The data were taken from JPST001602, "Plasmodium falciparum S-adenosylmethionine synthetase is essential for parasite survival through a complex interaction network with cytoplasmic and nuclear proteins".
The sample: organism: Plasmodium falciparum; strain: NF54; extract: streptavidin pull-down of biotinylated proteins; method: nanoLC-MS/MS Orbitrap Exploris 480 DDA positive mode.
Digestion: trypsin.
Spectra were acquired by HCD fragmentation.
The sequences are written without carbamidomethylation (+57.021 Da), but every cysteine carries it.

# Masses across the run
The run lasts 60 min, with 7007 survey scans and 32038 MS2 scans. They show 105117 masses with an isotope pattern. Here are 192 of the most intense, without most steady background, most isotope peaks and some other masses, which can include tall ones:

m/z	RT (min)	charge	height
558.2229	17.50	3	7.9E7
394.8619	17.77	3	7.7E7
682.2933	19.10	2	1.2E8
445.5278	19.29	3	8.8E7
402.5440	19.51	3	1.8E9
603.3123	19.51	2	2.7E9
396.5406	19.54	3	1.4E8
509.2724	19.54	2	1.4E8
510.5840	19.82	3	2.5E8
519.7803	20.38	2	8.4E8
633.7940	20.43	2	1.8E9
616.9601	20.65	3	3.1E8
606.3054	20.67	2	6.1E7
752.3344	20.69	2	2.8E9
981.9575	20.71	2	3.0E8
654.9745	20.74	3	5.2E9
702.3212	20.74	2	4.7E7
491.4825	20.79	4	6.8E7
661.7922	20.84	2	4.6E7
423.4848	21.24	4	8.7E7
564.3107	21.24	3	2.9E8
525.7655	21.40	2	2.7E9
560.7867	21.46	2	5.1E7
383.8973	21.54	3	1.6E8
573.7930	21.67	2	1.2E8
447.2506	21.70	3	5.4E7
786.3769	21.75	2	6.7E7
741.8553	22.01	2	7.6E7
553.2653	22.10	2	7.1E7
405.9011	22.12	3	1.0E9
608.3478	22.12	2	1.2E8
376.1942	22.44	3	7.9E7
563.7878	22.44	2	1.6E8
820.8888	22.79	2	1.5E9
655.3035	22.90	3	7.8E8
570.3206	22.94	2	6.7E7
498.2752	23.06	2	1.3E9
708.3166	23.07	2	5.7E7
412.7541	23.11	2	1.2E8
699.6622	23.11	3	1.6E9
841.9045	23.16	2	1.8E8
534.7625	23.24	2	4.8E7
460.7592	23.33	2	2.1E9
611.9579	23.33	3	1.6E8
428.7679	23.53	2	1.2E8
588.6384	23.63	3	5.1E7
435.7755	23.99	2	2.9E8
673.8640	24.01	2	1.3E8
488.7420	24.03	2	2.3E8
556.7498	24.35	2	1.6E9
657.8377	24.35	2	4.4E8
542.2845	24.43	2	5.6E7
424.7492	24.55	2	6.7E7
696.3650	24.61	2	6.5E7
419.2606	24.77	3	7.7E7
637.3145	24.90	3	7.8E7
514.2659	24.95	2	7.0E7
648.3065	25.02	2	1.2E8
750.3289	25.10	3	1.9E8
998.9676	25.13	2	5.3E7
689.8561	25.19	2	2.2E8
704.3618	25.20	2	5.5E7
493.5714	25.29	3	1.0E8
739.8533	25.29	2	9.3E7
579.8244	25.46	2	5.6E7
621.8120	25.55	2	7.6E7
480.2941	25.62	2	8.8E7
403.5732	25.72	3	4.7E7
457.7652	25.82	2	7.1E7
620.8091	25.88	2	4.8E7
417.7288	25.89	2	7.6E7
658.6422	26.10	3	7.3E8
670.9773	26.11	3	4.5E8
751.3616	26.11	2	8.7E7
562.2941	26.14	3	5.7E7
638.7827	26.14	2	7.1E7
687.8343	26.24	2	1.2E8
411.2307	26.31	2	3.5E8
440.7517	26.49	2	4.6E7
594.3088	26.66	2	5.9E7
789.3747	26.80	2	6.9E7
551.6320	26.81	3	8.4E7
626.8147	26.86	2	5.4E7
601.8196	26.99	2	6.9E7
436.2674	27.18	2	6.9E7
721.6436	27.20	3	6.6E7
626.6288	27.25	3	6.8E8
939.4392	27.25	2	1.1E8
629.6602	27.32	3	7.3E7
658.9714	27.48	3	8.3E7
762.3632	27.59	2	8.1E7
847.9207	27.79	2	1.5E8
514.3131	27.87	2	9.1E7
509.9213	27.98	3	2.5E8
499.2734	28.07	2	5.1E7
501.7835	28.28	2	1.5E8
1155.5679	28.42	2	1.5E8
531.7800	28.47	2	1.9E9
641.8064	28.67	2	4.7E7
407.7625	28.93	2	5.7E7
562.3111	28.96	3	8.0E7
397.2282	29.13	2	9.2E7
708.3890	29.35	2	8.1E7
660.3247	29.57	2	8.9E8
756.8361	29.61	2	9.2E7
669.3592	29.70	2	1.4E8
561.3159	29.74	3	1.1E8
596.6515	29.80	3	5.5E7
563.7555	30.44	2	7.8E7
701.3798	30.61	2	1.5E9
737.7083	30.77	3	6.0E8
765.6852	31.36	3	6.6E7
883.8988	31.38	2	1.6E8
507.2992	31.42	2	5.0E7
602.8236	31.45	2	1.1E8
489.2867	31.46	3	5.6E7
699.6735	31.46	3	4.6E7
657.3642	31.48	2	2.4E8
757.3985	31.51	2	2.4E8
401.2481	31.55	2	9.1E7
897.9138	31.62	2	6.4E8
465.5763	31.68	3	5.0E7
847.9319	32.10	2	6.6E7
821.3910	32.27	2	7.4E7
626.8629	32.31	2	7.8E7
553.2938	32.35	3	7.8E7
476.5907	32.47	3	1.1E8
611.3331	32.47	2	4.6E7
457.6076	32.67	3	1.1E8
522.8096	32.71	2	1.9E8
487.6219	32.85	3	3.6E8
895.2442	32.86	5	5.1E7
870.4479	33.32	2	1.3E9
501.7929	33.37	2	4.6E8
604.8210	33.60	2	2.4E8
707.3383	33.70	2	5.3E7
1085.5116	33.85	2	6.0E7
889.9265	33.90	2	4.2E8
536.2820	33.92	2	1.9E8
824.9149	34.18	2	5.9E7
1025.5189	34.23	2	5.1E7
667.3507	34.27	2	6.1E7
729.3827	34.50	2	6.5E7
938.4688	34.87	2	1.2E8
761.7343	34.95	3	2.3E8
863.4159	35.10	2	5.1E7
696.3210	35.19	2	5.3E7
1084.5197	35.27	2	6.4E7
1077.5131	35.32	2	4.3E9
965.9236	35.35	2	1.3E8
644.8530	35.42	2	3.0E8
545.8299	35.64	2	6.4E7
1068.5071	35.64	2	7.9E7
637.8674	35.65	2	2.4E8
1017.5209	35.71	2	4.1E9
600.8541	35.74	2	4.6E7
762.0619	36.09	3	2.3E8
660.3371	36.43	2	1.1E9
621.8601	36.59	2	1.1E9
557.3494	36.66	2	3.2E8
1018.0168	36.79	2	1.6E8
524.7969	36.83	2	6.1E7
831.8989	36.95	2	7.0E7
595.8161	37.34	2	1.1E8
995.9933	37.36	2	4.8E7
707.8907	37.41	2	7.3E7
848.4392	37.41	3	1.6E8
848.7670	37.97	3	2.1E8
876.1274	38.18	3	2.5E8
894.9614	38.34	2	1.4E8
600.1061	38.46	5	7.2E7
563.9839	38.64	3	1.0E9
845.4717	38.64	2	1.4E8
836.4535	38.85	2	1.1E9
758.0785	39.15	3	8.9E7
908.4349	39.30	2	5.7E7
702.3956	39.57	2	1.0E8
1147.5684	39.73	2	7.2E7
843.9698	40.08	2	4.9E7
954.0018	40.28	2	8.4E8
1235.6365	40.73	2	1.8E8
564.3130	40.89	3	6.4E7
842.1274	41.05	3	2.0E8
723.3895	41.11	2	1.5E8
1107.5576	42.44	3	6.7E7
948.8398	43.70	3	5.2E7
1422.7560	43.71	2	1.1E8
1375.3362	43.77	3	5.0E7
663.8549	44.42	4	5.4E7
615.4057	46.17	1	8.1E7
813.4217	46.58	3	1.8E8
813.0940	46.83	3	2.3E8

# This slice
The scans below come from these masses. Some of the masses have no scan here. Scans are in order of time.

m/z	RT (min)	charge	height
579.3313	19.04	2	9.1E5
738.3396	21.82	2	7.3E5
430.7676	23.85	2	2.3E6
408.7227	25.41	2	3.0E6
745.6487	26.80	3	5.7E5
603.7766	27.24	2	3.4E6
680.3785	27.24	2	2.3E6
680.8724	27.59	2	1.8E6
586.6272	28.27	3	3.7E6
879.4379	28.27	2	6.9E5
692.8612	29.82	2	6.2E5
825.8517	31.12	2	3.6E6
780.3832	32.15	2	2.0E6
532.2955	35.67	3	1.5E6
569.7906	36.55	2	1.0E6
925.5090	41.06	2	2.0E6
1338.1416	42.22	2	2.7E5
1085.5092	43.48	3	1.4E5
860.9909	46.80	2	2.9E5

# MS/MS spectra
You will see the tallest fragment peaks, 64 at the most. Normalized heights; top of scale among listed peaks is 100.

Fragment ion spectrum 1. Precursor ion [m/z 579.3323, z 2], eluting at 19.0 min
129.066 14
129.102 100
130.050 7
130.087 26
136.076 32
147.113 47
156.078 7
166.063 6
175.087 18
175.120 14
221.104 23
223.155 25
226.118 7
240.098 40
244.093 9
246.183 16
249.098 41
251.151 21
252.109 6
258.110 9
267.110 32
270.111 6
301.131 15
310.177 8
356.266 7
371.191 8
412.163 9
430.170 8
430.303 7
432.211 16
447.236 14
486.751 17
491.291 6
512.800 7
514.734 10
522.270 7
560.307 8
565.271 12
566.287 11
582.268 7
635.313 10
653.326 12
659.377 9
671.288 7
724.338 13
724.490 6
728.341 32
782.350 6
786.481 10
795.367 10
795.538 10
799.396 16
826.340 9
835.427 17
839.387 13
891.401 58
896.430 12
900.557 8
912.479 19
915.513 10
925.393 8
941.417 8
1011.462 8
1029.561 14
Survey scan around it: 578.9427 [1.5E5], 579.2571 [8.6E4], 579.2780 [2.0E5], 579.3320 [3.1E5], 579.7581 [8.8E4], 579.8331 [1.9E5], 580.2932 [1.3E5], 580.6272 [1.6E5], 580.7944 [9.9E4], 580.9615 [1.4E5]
Peak annotations: 129.102 [y1-H2O] | 130.087 [y1-NH3] | 147.113 [y1] | 226.118 [b2-NH3] | 246.183 [y2] | 430.303 [y4] | 786.481 [y7] | 799.396 [b7] | 912.479 [b8] | 915.513 [y8] | 1029.561 [y9]
Match: KNEINEAIVK (confidence 99%)
Apparently also in the isolation window: HILSDSADTANYHYK, charge 3, m/z 578.94; its peaks: 251.151 [b2] | 310.177 [y2] | 447.236 [y3] | 653.326 [b6] | 839.387 [b8] | 896.430 [y7] | 1011.462 [y8]

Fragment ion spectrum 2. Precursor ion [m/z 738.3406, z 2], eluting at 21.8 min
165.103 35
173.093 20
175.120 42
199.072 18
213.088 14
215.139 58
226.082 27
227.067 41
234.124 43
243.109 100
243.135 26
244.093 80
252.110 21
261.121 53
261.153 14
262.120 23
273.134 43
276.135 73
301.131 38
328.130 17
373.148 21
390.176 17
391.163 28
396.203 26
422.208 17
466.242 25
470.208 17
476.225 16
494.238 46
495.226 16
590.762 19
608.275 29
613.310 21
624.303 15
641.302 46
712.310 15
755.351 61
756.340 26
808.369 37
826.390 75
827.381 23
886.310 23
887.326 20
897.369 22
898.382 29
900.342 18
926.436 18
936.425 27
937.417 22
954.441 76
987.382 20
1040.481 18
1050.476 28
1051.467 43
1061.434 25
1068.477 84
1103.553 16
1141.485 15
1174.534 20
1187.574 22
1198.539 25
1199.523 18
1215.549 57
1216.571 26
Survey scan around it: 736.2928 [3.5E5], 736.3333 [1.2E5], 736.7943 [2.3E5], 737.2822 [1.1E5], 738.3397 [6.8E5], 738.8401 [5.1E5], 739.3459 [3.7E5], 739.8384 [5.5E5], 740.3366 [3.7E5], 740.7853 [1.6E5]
Peak annotations: 215.139 [a2] | 234.124 [internal FN-CO] | 243.109 [y2-H2O] | 243.135 [b2] | 244.093 [y2-NH3] | 252.110 [internal NH] | 261.121 [y2] | 262.120 [internal FN] | 276.135 [internal FQ] | 390.176 [y3-H2O] | 391.163 [y3-NH3] | 466.242 [a4] | 476.225 [b4-H2O] | 494.238 [b4] | 608.275 [b10^2] | 613.310 [a5] | 641.302 [b5] | 755.351 [b6] | 808.369 [b7-H2O] | 826.390 [b7] | 936.425 [b8-H2O] | 937.417 [b8-NH3] | 954.441 [b8] | 1050.476 [b9-H2O] | 1051.467 [b9-NH3] | 1068.477 [b9] | 1198.539 [b10-NH3] | 1215.549 [b10]
Match: EINHFNAQNFQN (confidence 99%)

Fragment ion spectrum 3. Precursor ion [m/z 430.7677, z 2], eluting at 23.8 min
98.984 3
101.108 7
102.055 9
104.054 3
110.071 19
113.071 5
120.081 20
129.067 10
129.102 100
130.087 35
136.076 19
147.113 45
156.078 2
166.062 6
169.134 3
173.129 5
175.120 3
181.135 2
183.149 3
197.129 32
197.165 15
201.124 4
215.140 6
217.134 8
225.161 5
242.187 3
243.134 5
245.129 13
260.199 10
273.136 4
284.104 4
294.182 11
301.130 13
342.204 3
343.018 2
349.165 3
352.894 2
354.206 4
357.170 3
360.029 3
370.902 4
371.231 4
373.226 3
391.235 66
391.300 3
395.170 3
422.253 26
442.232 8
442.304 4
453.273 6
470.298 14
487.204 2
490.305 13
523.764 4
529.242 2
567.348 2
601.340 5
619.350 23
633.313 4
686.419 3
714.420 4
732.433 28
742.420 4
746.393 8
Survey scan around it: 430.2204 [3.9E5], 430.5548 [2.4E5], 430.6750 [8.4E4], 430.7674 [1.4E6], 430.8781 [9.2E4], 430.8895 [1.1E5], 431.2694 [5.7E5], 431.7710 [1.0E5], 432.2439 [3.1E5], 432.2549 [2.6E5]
Peak annotations: 101.108 [a1] | 102.055 [imm. E] | 120.081 [imm. F] | 129.102 [y1-H2O] | 130.087 [y1-NH3] | 147.113 [y1] | 169.134 [internal VP-CO] | 197.129 [internal VP] | 215.140 [internal IE-CO] | 217.134 [internal PF-CO] | 225.161 [b2-NH3] | 242.187 [b2] | 243.134 [internal IE] | 245.129 [internal PF] | 294.182 [y2] | 342.204 [internal IEV] | 354.206 [b3-NH3] | 371.231 [b3] | 373.226 [y3-H2O] | 391.235 [y3] | 422.253 [p-NH3^2] | 442.304 [a4] | 453.273 [b4-NH3] | 470.298 [b4] | 490.305 [y4] | 567.348 [b5] | 601.340 [y5-H2O] | 619.350 [y5] | 714.420 [b6] | 732.433 [y6]
Match: KIEVPFK (confidence 99%)

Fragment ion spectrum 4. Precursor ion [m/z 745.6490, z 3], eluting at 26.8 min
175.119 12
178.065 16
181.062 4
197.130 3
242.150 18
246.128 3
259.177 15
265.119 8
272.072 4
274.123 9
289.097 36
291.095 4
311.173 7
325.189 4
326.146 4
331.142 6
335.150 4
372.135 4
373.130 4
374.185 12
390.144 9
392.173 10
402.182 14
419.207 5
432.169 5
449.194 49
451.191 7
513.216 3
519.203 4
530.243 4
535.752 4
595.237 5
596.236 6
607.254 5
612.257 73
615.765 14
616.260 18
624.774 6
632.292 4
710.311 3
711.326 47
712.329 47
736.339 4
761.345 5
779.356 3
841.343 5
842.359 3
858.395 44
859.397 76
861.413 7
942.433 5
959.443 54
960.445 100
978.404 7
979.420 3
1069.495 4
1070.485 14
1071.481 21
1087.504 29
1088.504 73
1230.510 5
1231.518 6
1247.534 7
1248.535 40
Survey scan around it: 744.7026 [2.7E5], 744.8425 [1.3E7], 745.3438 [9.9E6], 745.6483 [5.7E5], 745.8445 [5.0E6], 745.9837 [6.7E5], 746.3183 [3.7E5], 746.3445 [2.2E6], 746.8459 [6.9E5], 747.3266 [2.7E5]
Peak annotations: 175.119 [y1] | 265.119 [a2] | 335.150 [y2] | 432.169 [y3-NH3] | 449.194 [y3] | 710.311 [y5] | 841.343 [y6] | 978.404 [y7]
Match: EYTSQNEEYIHMFNNCR (confidence 90%)

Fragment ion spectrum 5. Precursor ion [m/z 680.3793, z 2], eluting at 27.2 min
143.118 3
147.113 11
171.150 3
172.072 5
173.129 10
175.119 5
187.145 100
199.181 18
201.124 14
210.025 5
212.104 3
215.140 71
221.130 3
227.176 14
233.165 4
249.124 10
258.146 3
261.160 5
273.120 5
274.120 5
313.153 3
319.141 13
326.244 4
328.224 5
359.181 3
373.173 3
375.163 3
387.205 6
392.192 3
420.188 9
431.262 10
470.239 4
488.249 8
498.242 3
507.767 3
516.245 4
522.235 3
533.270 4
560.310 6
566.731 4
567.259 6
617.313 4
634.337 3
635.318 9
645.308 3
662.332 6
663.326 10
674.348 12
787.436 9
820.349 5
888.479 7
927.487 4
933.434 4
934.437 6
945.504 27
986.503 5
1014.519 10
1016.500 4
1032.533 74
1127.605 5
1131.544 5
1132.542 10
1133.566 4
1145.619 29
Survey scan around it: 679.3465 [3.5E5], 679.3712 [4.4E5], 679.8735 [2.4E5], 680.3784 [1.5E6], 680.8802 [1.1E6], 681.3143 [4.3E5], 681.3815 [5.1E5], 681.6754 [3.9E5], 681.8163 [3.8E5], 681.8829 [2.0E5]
Peak annotations: 147.113 [y1] | 172.072 [internal NG] | 173.129 [internal IS-CO] | 187.145 [a2] | 199.181 [internal LI-CO] | 201.124 [internal IS] | 215.140 [b2] | 227.176 [internal LI] | 258.146 [internal ISG] | 328.224 [b3] | 431.262 [y4] | 507.767 [y10-H2O^2] | 560.310 [y5] | 674.348 [y6] | 787.436 [y7] | 888.479 [y8] | 927.487 [y9-H2O] | 945.504 [y9] | 1014.519 [y10-H2O] | 1032.533 [y10] | 1127.605 [y11-H2O] | 1145.619 [y11]
Match: TLISGTLNENGIK (confidence 99%)

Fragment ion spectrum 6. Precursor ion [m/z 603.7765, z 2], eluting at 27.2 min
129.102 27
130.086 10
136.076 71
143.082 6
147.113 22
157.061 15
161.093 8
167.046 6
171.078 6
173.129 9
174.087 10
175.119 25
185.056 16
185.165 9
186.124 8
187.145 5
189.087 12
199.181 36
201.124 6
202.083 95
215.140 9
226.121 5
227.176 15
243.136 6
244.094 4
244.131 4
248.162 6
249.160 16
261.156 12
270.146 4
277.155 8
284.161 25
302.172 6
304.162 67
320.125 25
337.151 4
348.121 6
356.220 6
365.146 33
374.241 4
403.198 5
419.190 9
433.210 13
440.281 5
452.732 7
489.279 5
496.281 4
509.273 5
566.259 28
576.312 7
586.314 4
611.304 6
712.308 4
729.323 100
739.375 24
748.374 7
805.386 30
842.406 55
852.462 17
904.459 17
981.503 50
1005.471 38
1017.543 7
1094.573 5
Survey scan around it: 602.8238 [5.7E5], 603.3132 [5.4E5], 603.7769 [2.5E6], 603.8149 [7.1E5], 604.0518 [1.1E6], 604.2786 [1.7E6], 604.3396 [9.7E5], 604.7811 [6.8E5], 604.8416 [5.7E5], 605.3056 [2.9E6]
Peak annotations: 136.076 [imm. Y] | 174.087 [a2] | 175.119 [y1] | 185.056 [b2-NH3] | 202.083 [b2] | 249.160 [internal YL-CO] | 277.155 [internal YL] | 304.162 [y2] | 337.151 [a3] | 348.121 [b3-NH3] | 365.146 [b3] | 419.190 [y3] | 566.259 [y4] | 729.323 [y5] | 842.406 [y6] | 1005.471 [y7]
Match: SNYLYFDER (confidence 99%)
Apparently also in the isolation window: STLVGHDTFTK, charge 2, m/z 603.31; its peaks: 147.113 [y1] | 189.087 [b2] | 248.162 [y2] | 302.172 [b3] | 496.281 [y4] | 611.304 [y5] | 805.386 [y7] | 904.459 [y8] | 1017.543 [y9]

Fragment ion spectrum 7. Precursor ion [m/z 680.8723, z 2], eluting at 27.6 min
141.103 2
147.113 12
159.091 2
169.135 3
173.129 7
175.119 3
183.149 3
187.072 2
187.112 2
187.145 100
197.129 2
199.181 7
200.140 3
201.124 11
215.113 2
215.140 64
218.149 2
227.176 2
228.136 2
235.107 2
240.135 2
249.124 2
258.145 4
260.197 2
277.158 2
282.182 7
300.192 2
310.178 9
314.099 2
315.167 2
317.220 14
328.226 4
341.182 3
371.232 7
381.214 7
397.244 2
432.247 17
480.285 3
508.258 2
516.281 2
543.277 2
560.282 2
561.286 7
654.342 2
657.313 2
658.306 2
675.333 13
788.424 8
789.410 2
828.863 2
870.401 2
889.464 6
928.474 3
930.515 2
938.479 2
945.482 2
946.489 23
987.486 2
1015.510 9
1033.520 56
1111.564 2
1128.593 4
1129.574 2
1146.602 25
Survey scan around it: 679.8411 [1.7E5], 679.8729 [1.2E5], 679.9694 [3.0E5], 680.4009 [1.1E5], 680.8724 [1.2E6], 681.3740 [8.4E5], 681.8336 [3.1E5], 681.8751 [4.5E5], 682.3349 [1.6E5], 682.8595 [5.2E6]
Relative to scan 5, the neutral mass is about 0.99 Da heavier. Shared peaks include scan 5's b2, b3 and y1. Shifted by that mass: that scan's y4 to 432.247, y5 to 561.286, y6 to 675.333, y7 to 788.424, y8 to 889.464.
Peak annotations: 147.113 [y1] | 173.129 [internal IS-CO] | 187.145 [a2] | 197.129 [b2-H2O] | 199.181 [internal LI-CO] | 200.140 [internal LN-CO] | 201.124 [internal IS] | 215.140 [b2] | 227.176 [internal LI] | 228.136 [internal LN] | 240.135 [internal ISG-H2O] | 258.145 [internal ISG] | 260.197 [y2] | 300.192 [y3-NH3] | 317.220 [y3] | 328.226 [b3] | 371.232 [internal LISG] | 397.244 [b4-H2O] | 432.247 [y4] | 508.258 [y10-H2O^2] | 543.277 [y5-H2O] | 561.286 [y5] | 658.306 [y6-NH3] | 675.333 [y6] | 788.424 [y7] | 889.464 [y8] | 928.474 [y9-H2O] | 946.489 [y9] | 1015.510 [y10-H2O] | 1033.520 [y10] | 1128.593 [y11-H2O] | 1129.574 [y11-NH3] | 1146.602 [y11]
Match: TLISGTLNEN[+0.9840]GIK (confidence 99%)

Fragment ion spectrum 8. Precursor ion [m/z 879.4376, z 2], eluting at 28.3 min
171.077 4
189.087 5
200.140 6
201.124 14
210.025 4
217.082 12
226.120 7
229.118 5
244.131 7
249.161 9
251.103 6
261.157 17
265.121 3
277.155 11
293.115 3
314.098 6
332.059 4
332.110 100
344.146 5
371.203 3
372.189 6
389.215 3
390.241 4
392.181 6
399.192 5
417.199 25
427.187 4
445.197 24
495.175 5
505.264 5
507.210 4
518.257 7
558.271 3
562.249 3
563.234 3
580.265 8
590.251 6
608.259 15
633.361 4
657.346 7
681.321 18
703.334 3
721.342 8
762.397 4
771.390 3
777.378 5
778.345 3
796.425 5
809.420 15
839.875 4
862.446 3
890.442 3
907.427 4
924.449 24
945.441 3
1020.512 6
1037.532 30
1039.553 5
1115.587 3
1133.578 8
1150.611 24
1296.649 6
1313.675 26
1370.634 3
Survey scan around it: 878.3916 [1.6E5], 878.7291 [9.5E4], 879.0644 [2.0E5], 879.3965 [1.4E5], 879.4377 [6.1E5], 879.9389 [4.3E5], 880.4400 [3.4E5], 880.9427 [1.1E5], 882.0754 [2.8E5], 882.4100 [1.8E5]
Peak annotations: 189.087 [a2] | 201.124 [internal DI-CO] | 217.082 [b2] | 229.118 [internal DI] | 244.131 [y2-NH3] | 249.161 [internal IY-CO] | 261.157 [y2] | 265.121 [internal YE-CO] | 277.155 [internal IY] | 293.115 [internal YE] | 314.098 [b3-H2O] | 332.110 [b3] | 344.146 [internal DDI] | 371.203 [y3-H2O] | 372.189 [y3-NH3] | 389.215 [y3] | 390.241 [internal IYL] | 392.181 [internal DIY] | 417.199 [a4] | 427.187 [b4-H2O] | 445.197 [b4] | 505.264 [internal DIYL] | 507.210 [internal DDIY] | 518.257 [y4] | 580.265 [a5] | 590.251 [b5-H2O] | 608.259 [b5] | 657.346 [y10^2] | 681.321 [y5] | 703.334 [b6-H2O] | 721.342 [b6] | 762.397 [y12-H2O^2] | 771.390 [y12^2] | 809.420 [y6] | 907.427 [y7-NH3] | 924.449 [y7] | 1020.512 [y8-NH3] | 1037.532 [y8] | 1133.578 [y9-NH3] | 1150.611 [y9] | 1296.649 [y10-NH3] | 1313.675 [y10]
Match: TDDIYLLDKYEQNK (confidence 99%)

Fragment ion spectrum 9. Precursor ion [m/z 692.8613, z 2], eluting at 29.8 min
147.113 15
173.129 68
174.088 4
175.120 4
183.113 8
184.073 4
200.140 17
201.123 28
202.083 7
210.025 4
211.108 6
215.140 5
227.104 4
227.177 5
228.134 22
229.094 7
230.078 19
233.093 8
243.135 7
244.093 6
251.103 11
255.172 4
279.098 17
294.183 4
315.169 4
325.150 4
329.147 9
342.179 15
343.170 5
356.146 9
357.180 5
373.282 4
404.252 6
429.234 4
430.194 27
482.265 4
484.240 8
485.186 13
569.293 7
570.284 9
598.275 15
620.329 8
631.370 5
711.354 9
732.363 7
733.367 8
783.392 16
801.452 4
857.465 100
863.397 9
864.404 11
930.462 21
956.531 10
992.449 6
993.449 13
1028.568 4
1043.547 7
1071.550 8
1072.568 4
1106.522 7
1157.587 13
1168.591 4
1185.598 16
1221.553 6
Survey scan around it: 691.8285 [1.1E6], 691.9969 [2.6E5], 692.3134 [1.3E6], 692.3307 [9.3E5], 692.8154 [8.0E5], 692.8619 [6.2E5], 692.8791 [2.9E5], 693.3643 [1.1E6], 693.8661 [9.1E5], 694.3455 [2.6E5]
Peak annotations: 147.113 [y1] | 200.140 [a2] | 211.108 [b2-NH3] | 228.134 [b2] | 325.150 [b3-NH3] | 342.179 [b3] | 404.252 [y4] | 620.329 [y6] | 783.392 [y7] | 930.462 [y8] | 1043.547 [y9] | 1157.587 [y10]
Match: INNLFYSESGLK (confidence 99%)
Apparently also in the isolation window: YDIEMYSSTFK, charge 2, m/z 692.31; its peaks: 279.098 [b2] | 294.183 [y2] | 482.265 [y4] | 569.293 [y5] | 732.363 [y6] | 863.397 [y7] | 992.449 [y8]

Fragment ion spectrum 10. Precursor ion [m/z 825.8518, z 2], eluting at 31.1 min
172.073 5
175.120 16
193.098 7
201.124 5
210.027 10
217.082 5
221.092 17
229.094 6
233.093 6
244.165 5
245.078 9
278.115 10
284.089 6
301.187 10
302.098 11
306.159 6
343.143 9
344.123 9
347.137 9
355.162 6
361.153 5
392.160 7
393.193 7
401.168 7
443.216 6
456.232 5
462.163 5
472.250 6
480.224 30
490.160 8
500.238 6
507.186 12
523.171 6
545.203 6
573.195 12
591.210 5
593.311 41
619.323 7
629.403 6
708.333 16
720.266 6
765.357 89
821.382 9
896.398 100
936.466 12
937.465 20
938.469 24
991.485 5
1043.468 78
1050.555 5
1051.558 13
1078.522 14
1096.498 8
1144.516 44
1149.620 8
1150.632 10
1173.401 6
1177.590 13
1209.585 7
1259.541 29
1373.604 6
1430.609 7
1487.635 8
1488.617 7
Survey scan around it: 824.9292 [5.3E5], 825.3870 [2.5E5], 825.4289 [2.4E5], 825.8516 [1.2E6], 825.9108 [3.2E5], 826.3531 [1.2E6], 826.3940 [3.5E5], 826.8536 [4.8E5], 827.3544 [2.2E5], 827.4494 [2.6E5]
Peak annotations: 172.073 [internal GN] | 175.120 [y1] | 193.098 [a2] | 201.124 [internal IS] | 217.082 [internal DT] | 221.092 [b2] | 229.094 [internal GGN] | 278.115 [b3] | 306.159 [y2] | 344.123 [internal GGND] | 392.160 [b4] | 393.193 [y3] | 480.224 [y4] | 490.160 [b5-NH3] | 507.186 [b5] | 591.210 [b6-NH3] | 593.311 [y5] | 708.333 [y6] | 765.357 [y7] | 896.398 [y8] | 1043.468 [y9] | 1144.516 [y10] | 1259.541 [y11] | 1430.609 [y13] | 1487.635 [y14]
Match: YGGNDTFMGDISSMR (confidence 99%)

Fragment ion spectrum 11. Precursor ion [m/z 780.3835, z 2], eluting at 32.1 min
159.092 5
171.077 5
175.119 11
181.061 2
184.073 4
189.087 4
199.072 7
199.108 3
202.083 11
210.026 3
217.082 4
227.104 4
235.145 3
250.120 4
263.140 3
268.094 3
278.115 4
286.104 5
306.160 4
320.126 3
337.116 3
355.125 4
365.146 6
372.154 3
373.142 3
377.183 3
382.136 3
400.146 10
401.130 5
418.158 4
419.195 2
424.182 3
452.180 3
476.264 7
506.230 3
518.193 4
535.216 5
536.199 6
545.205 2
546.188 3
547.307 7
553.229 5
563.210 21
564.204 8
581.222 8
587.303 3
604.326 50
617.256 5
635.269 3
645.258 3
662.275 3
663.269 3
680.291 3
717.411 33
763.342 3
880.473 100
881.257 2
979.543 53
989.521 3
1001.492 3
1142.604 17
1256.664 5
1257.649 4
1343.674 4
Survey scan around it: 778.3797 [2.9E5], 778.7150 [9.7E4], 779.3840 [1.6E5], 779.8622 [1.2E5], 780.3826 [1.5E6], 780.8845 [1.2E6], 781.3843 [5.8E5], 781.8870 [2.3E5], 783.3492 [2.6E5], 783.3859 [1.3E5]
Peak annotations: 175.119 [y1] | 184.073 [internal SN-H2O] | 189.087 [a2] | 199.072 [b2-H2O] | 202.083 [internal SN] | 217.082 [b2] | 235.145 [internal YV-CO] | 250.120 [internal NY-CO] | 263.140 [internal YV] | 278.115 [internal NY] | 286.104 [b3-H2O] | 306.160 [y2] | 365.146 [internal SNY] | 377.183 [internal NYV] | 400.146 [b4-H2O] | 401.130 [b4-NH3] | 418.158 [b4] | 452.180 [internal SSNY] | 476.264 [y4] | 547.307 [y5] | 553.229 [a5] | 563.210 [b5-H2O] | 581.222 [b5] | 587.303 [y6-NH3] | 604.326 [y6] | 662.275 [b6-H2O] | 663.269 [b6-NH3] | 680.291 [b6] | 717.411 [y7] | 880.473 [y8] | 979.543 [y9] | 1142.604 [y10] | 1343.674 [y12]
Match: ESSNYVYLGAGIMR (confidence 99%)

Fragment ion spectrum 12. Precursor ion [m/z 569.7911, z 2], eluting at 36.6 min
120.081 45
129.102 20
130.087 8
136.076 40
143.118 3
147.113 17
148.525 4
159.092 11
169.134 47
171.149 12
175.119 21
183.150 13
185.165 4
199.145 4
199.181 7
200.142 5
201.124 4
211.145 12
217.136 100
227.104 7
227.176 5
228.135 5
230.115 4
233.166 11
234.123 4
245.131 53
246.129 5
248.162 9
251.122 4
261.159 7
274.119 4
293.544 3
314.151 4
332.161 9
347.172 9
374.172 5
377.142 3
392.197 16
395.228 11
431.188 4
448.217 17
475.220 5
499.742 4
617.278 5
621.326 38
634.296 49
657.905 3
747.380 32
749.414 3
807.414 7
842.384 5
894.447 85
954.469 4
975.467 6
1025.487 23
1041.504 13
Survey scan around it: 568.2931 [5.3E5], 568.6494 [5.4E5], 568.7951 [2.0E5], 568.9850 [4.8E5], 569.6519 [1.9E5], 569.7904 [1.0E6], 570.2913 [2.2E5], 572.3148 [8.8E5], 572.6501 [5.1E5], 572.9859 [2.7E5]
Peak annotations: 120.081 [imm. F] | 159.092 [imm. W] | 175.119 [y1] | 217.136 [a2] | 233.166 [internal FL-CO] | 245.131 [b2] | 261.159 [internal FL] | 347.172 [y3] | 392.197 [b3] | 431.188 [y4-NH3] | 448.217 [y4] | 634.296 [y5] | 747.380 [y6] | 894.447 [y7] | 1025.487 [y8]
Match: IMFLWTGDR (confidence 99%)

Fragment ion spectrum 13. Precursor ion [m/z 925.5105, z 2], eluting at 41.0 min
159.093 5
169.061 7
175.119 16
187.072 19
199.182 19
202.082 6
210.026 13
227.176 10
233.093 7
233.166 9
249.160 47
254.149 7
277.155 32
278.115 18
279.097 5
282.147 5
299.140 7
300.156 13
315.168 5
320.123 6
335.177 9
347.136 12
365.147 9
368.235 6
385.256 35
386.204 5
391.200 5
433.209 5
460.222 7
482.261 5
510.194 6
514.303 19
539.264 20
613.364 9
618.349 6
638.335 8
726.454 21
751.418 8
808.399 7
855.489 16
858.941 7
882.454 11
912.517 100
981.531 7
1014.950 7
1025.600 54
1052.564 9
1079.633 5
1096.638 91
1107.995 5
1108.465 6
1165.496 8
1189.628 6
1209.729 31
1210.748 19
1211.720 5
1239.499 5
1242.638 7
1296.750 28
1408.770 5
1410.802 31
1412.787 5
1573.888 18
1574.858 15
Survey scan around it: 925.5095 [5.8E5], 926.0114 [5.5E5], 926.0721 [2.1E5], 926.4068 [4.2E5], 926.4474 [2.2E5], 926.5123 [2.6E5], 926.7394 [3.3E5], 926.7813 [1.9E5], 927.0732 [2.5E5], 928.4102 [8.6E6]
Peak annotations: 169.061 [internal GE-H2O] | 175.119 [y1] | 187.072 [internal GE] | 202.082 [internal NS] | 249.160 [a2] | 277.155 [b2] | 278.115 [internal YN] | 282.147 [internal LGE-H2O] | 300.156 [internal LGE] | 315.168 [internal NSL] | 347.136 [internal YNS-H2O] | 365.147 [internal YNS] | 368.235 [y3-NH3] | 385.256 [y3] | 386.204 [internal NSLA] | 514.303 [y4] | 613.364 [y5] | 726.454 [y6] | 808.399 [b7-NH3] | 855.489 [y7] | 912.517 [y8] | 1025.600 [y9] | 1096.638 [y10] | 1209.729 [y11] | 1296.750 [y12] | 1410.802 [y13] | 1573.888 [y14]
Match: LYYNSLALGELVEPIR (confidence 99%)

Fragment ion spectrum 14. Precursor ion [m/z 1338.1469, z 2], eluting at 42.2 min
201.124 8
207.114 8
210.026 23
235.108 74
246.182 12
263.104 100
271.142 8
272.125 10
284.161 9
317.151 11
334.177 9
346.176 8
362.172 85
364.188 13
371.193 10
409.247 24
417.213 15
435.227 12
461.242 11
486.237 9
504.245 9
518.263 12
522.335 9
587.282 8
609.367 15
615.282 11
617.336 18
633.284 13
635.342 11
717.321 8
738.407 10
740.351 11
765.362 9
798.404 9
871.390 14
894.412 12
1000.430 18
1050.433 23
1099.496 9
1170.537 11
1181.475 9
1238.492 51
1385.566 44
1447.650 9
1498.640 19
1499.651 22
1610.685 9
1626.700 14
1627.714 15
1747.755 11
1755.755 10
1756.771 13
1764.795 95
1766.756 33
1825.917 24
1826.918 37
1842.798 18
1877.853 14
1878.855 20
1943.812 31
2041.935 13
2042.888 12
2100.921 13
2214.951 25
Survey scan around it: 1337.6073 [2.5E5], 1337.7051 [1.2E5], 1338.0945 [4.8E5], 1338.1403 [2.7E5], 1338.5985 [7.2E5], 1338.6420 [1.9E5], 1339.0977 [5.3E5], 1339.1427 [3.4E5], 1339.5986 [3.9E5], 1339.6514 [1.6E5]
Peak annotations: 207.114 [a2] | 235.108 [b2] | 334.177 [b3] | 346.176 [internal YVT-H2O] | 364.188 [internal YVT] | 417.213 [b4-H2O] | 435.227 [b4] | 504.245 [b5-H2O] | 617.336 [b6-H2O] | 635.342 [b6] | 740.351 [y6] | 798.404 [b7] | 871.390 [y7] | 1000.430 [y8] | 1099.496 [y9] | 1170.537 [y10] | 1447.650 [y12] | 1610.685 [y13] | 1747.755 [y15-NH3] | 1764.795 [y15] | 1877.853 [y16] | 1878.855 [y16 13C]
Match: AYVTSLYLPGYYNAVEMSFTEEK (confidence 90%)

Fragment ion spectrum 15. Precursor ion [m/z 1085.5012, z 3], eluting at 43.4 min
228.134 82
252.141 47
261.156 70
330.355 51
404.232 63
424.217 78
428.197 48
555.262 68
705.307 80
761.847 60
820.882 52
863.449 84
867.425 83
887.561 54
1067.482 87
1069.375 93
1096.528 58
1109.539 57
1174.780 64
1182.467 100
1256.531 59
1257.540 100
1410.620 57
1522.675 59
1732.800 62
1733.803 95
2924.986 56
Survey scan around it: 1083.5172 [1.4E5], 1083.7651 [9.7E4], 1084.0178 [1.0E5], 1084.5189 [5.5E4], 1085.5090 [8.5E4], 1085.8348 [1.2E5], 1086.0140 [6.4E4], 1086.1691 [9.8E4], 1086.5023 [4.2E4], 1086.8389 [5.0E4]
Peak annotations: 228.134 [internal NI] | 261.156 [y2] | 424.217 [y3] | 555.262 [y4] | 705.307 [b12^2] | 761.847 [b13^2] | 1069.375 [b9] | 1096.528 [y9] | 1182.467 [b10] | 1256.531 [y10] | 1522.675 [b13] | 1732.800 [y14] | 1733.803 [y14 13C]
Match: ETHNNDEDNIINIYSLLCLNNEAMYNK (confidence 90%)

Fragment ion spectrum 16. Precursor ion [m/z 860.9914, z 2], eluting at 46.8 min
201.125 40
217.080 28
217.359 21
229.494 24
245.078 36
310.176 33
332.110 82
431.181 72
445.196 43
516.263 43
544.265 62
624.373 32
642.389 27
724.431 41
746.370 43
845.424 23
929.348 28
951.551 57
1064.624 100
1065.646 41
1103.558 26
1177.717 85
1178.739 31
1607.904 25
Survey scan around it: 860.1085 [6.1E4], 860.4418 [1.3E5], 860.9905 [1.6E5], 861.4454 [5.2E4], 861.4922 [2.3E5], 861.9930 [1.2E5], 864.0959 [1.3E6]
Peak annotations: 201.125 [b2] | 245.078 [internal ED] | 310.176 [y2] | 332.110 [internal SED] | 431.181 [internal SEDV] | 445.196 [b4] | 544.265 [b5] | 724.431 [y6] | 951.551 [y8] | 1064.624 [y9] | 1177.717 [y10] | 1607.904 [y14]
Match: ISEDVIINLTSLIYK (confidence 99%)

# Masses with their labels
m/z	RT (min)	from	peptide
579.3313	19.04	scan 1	KNEINEAIVK
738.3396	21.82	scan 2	EINHFNAQNFQN
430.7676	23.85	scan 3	KIEVPFK
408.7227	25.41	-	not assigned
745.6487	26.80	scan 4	EYTSQNEEYIHMFNNCR
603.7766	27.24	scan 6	SNYLYFDER
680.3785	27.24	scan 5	TLISGTLNENGIK
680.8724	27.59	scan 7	TLISGTLNEN[+0.9840]GIK
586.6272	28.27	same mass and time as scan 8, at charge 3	TDDIYLLDKYEQNK
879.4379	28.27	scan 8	TDDIYLLDKYEQNK
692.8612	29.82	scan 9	INNLFYSESGLK
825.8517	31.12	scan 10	YGGNDTFMGDISSMR
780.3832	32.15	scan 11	ESSNYVYLGAGIMR
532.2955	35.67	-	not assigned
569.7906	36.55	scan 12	IMFLWTGDR
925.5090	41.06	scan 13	LYYNSLALGELVEPIR
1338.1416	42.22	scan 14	AYVTSLYLPGYYNAVEMSFTEEK
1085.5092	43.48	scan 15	ETHNNDEDNIINIYSLLCLNNEAMYNK
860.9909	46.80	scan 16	ISEDVIINLTSLIYK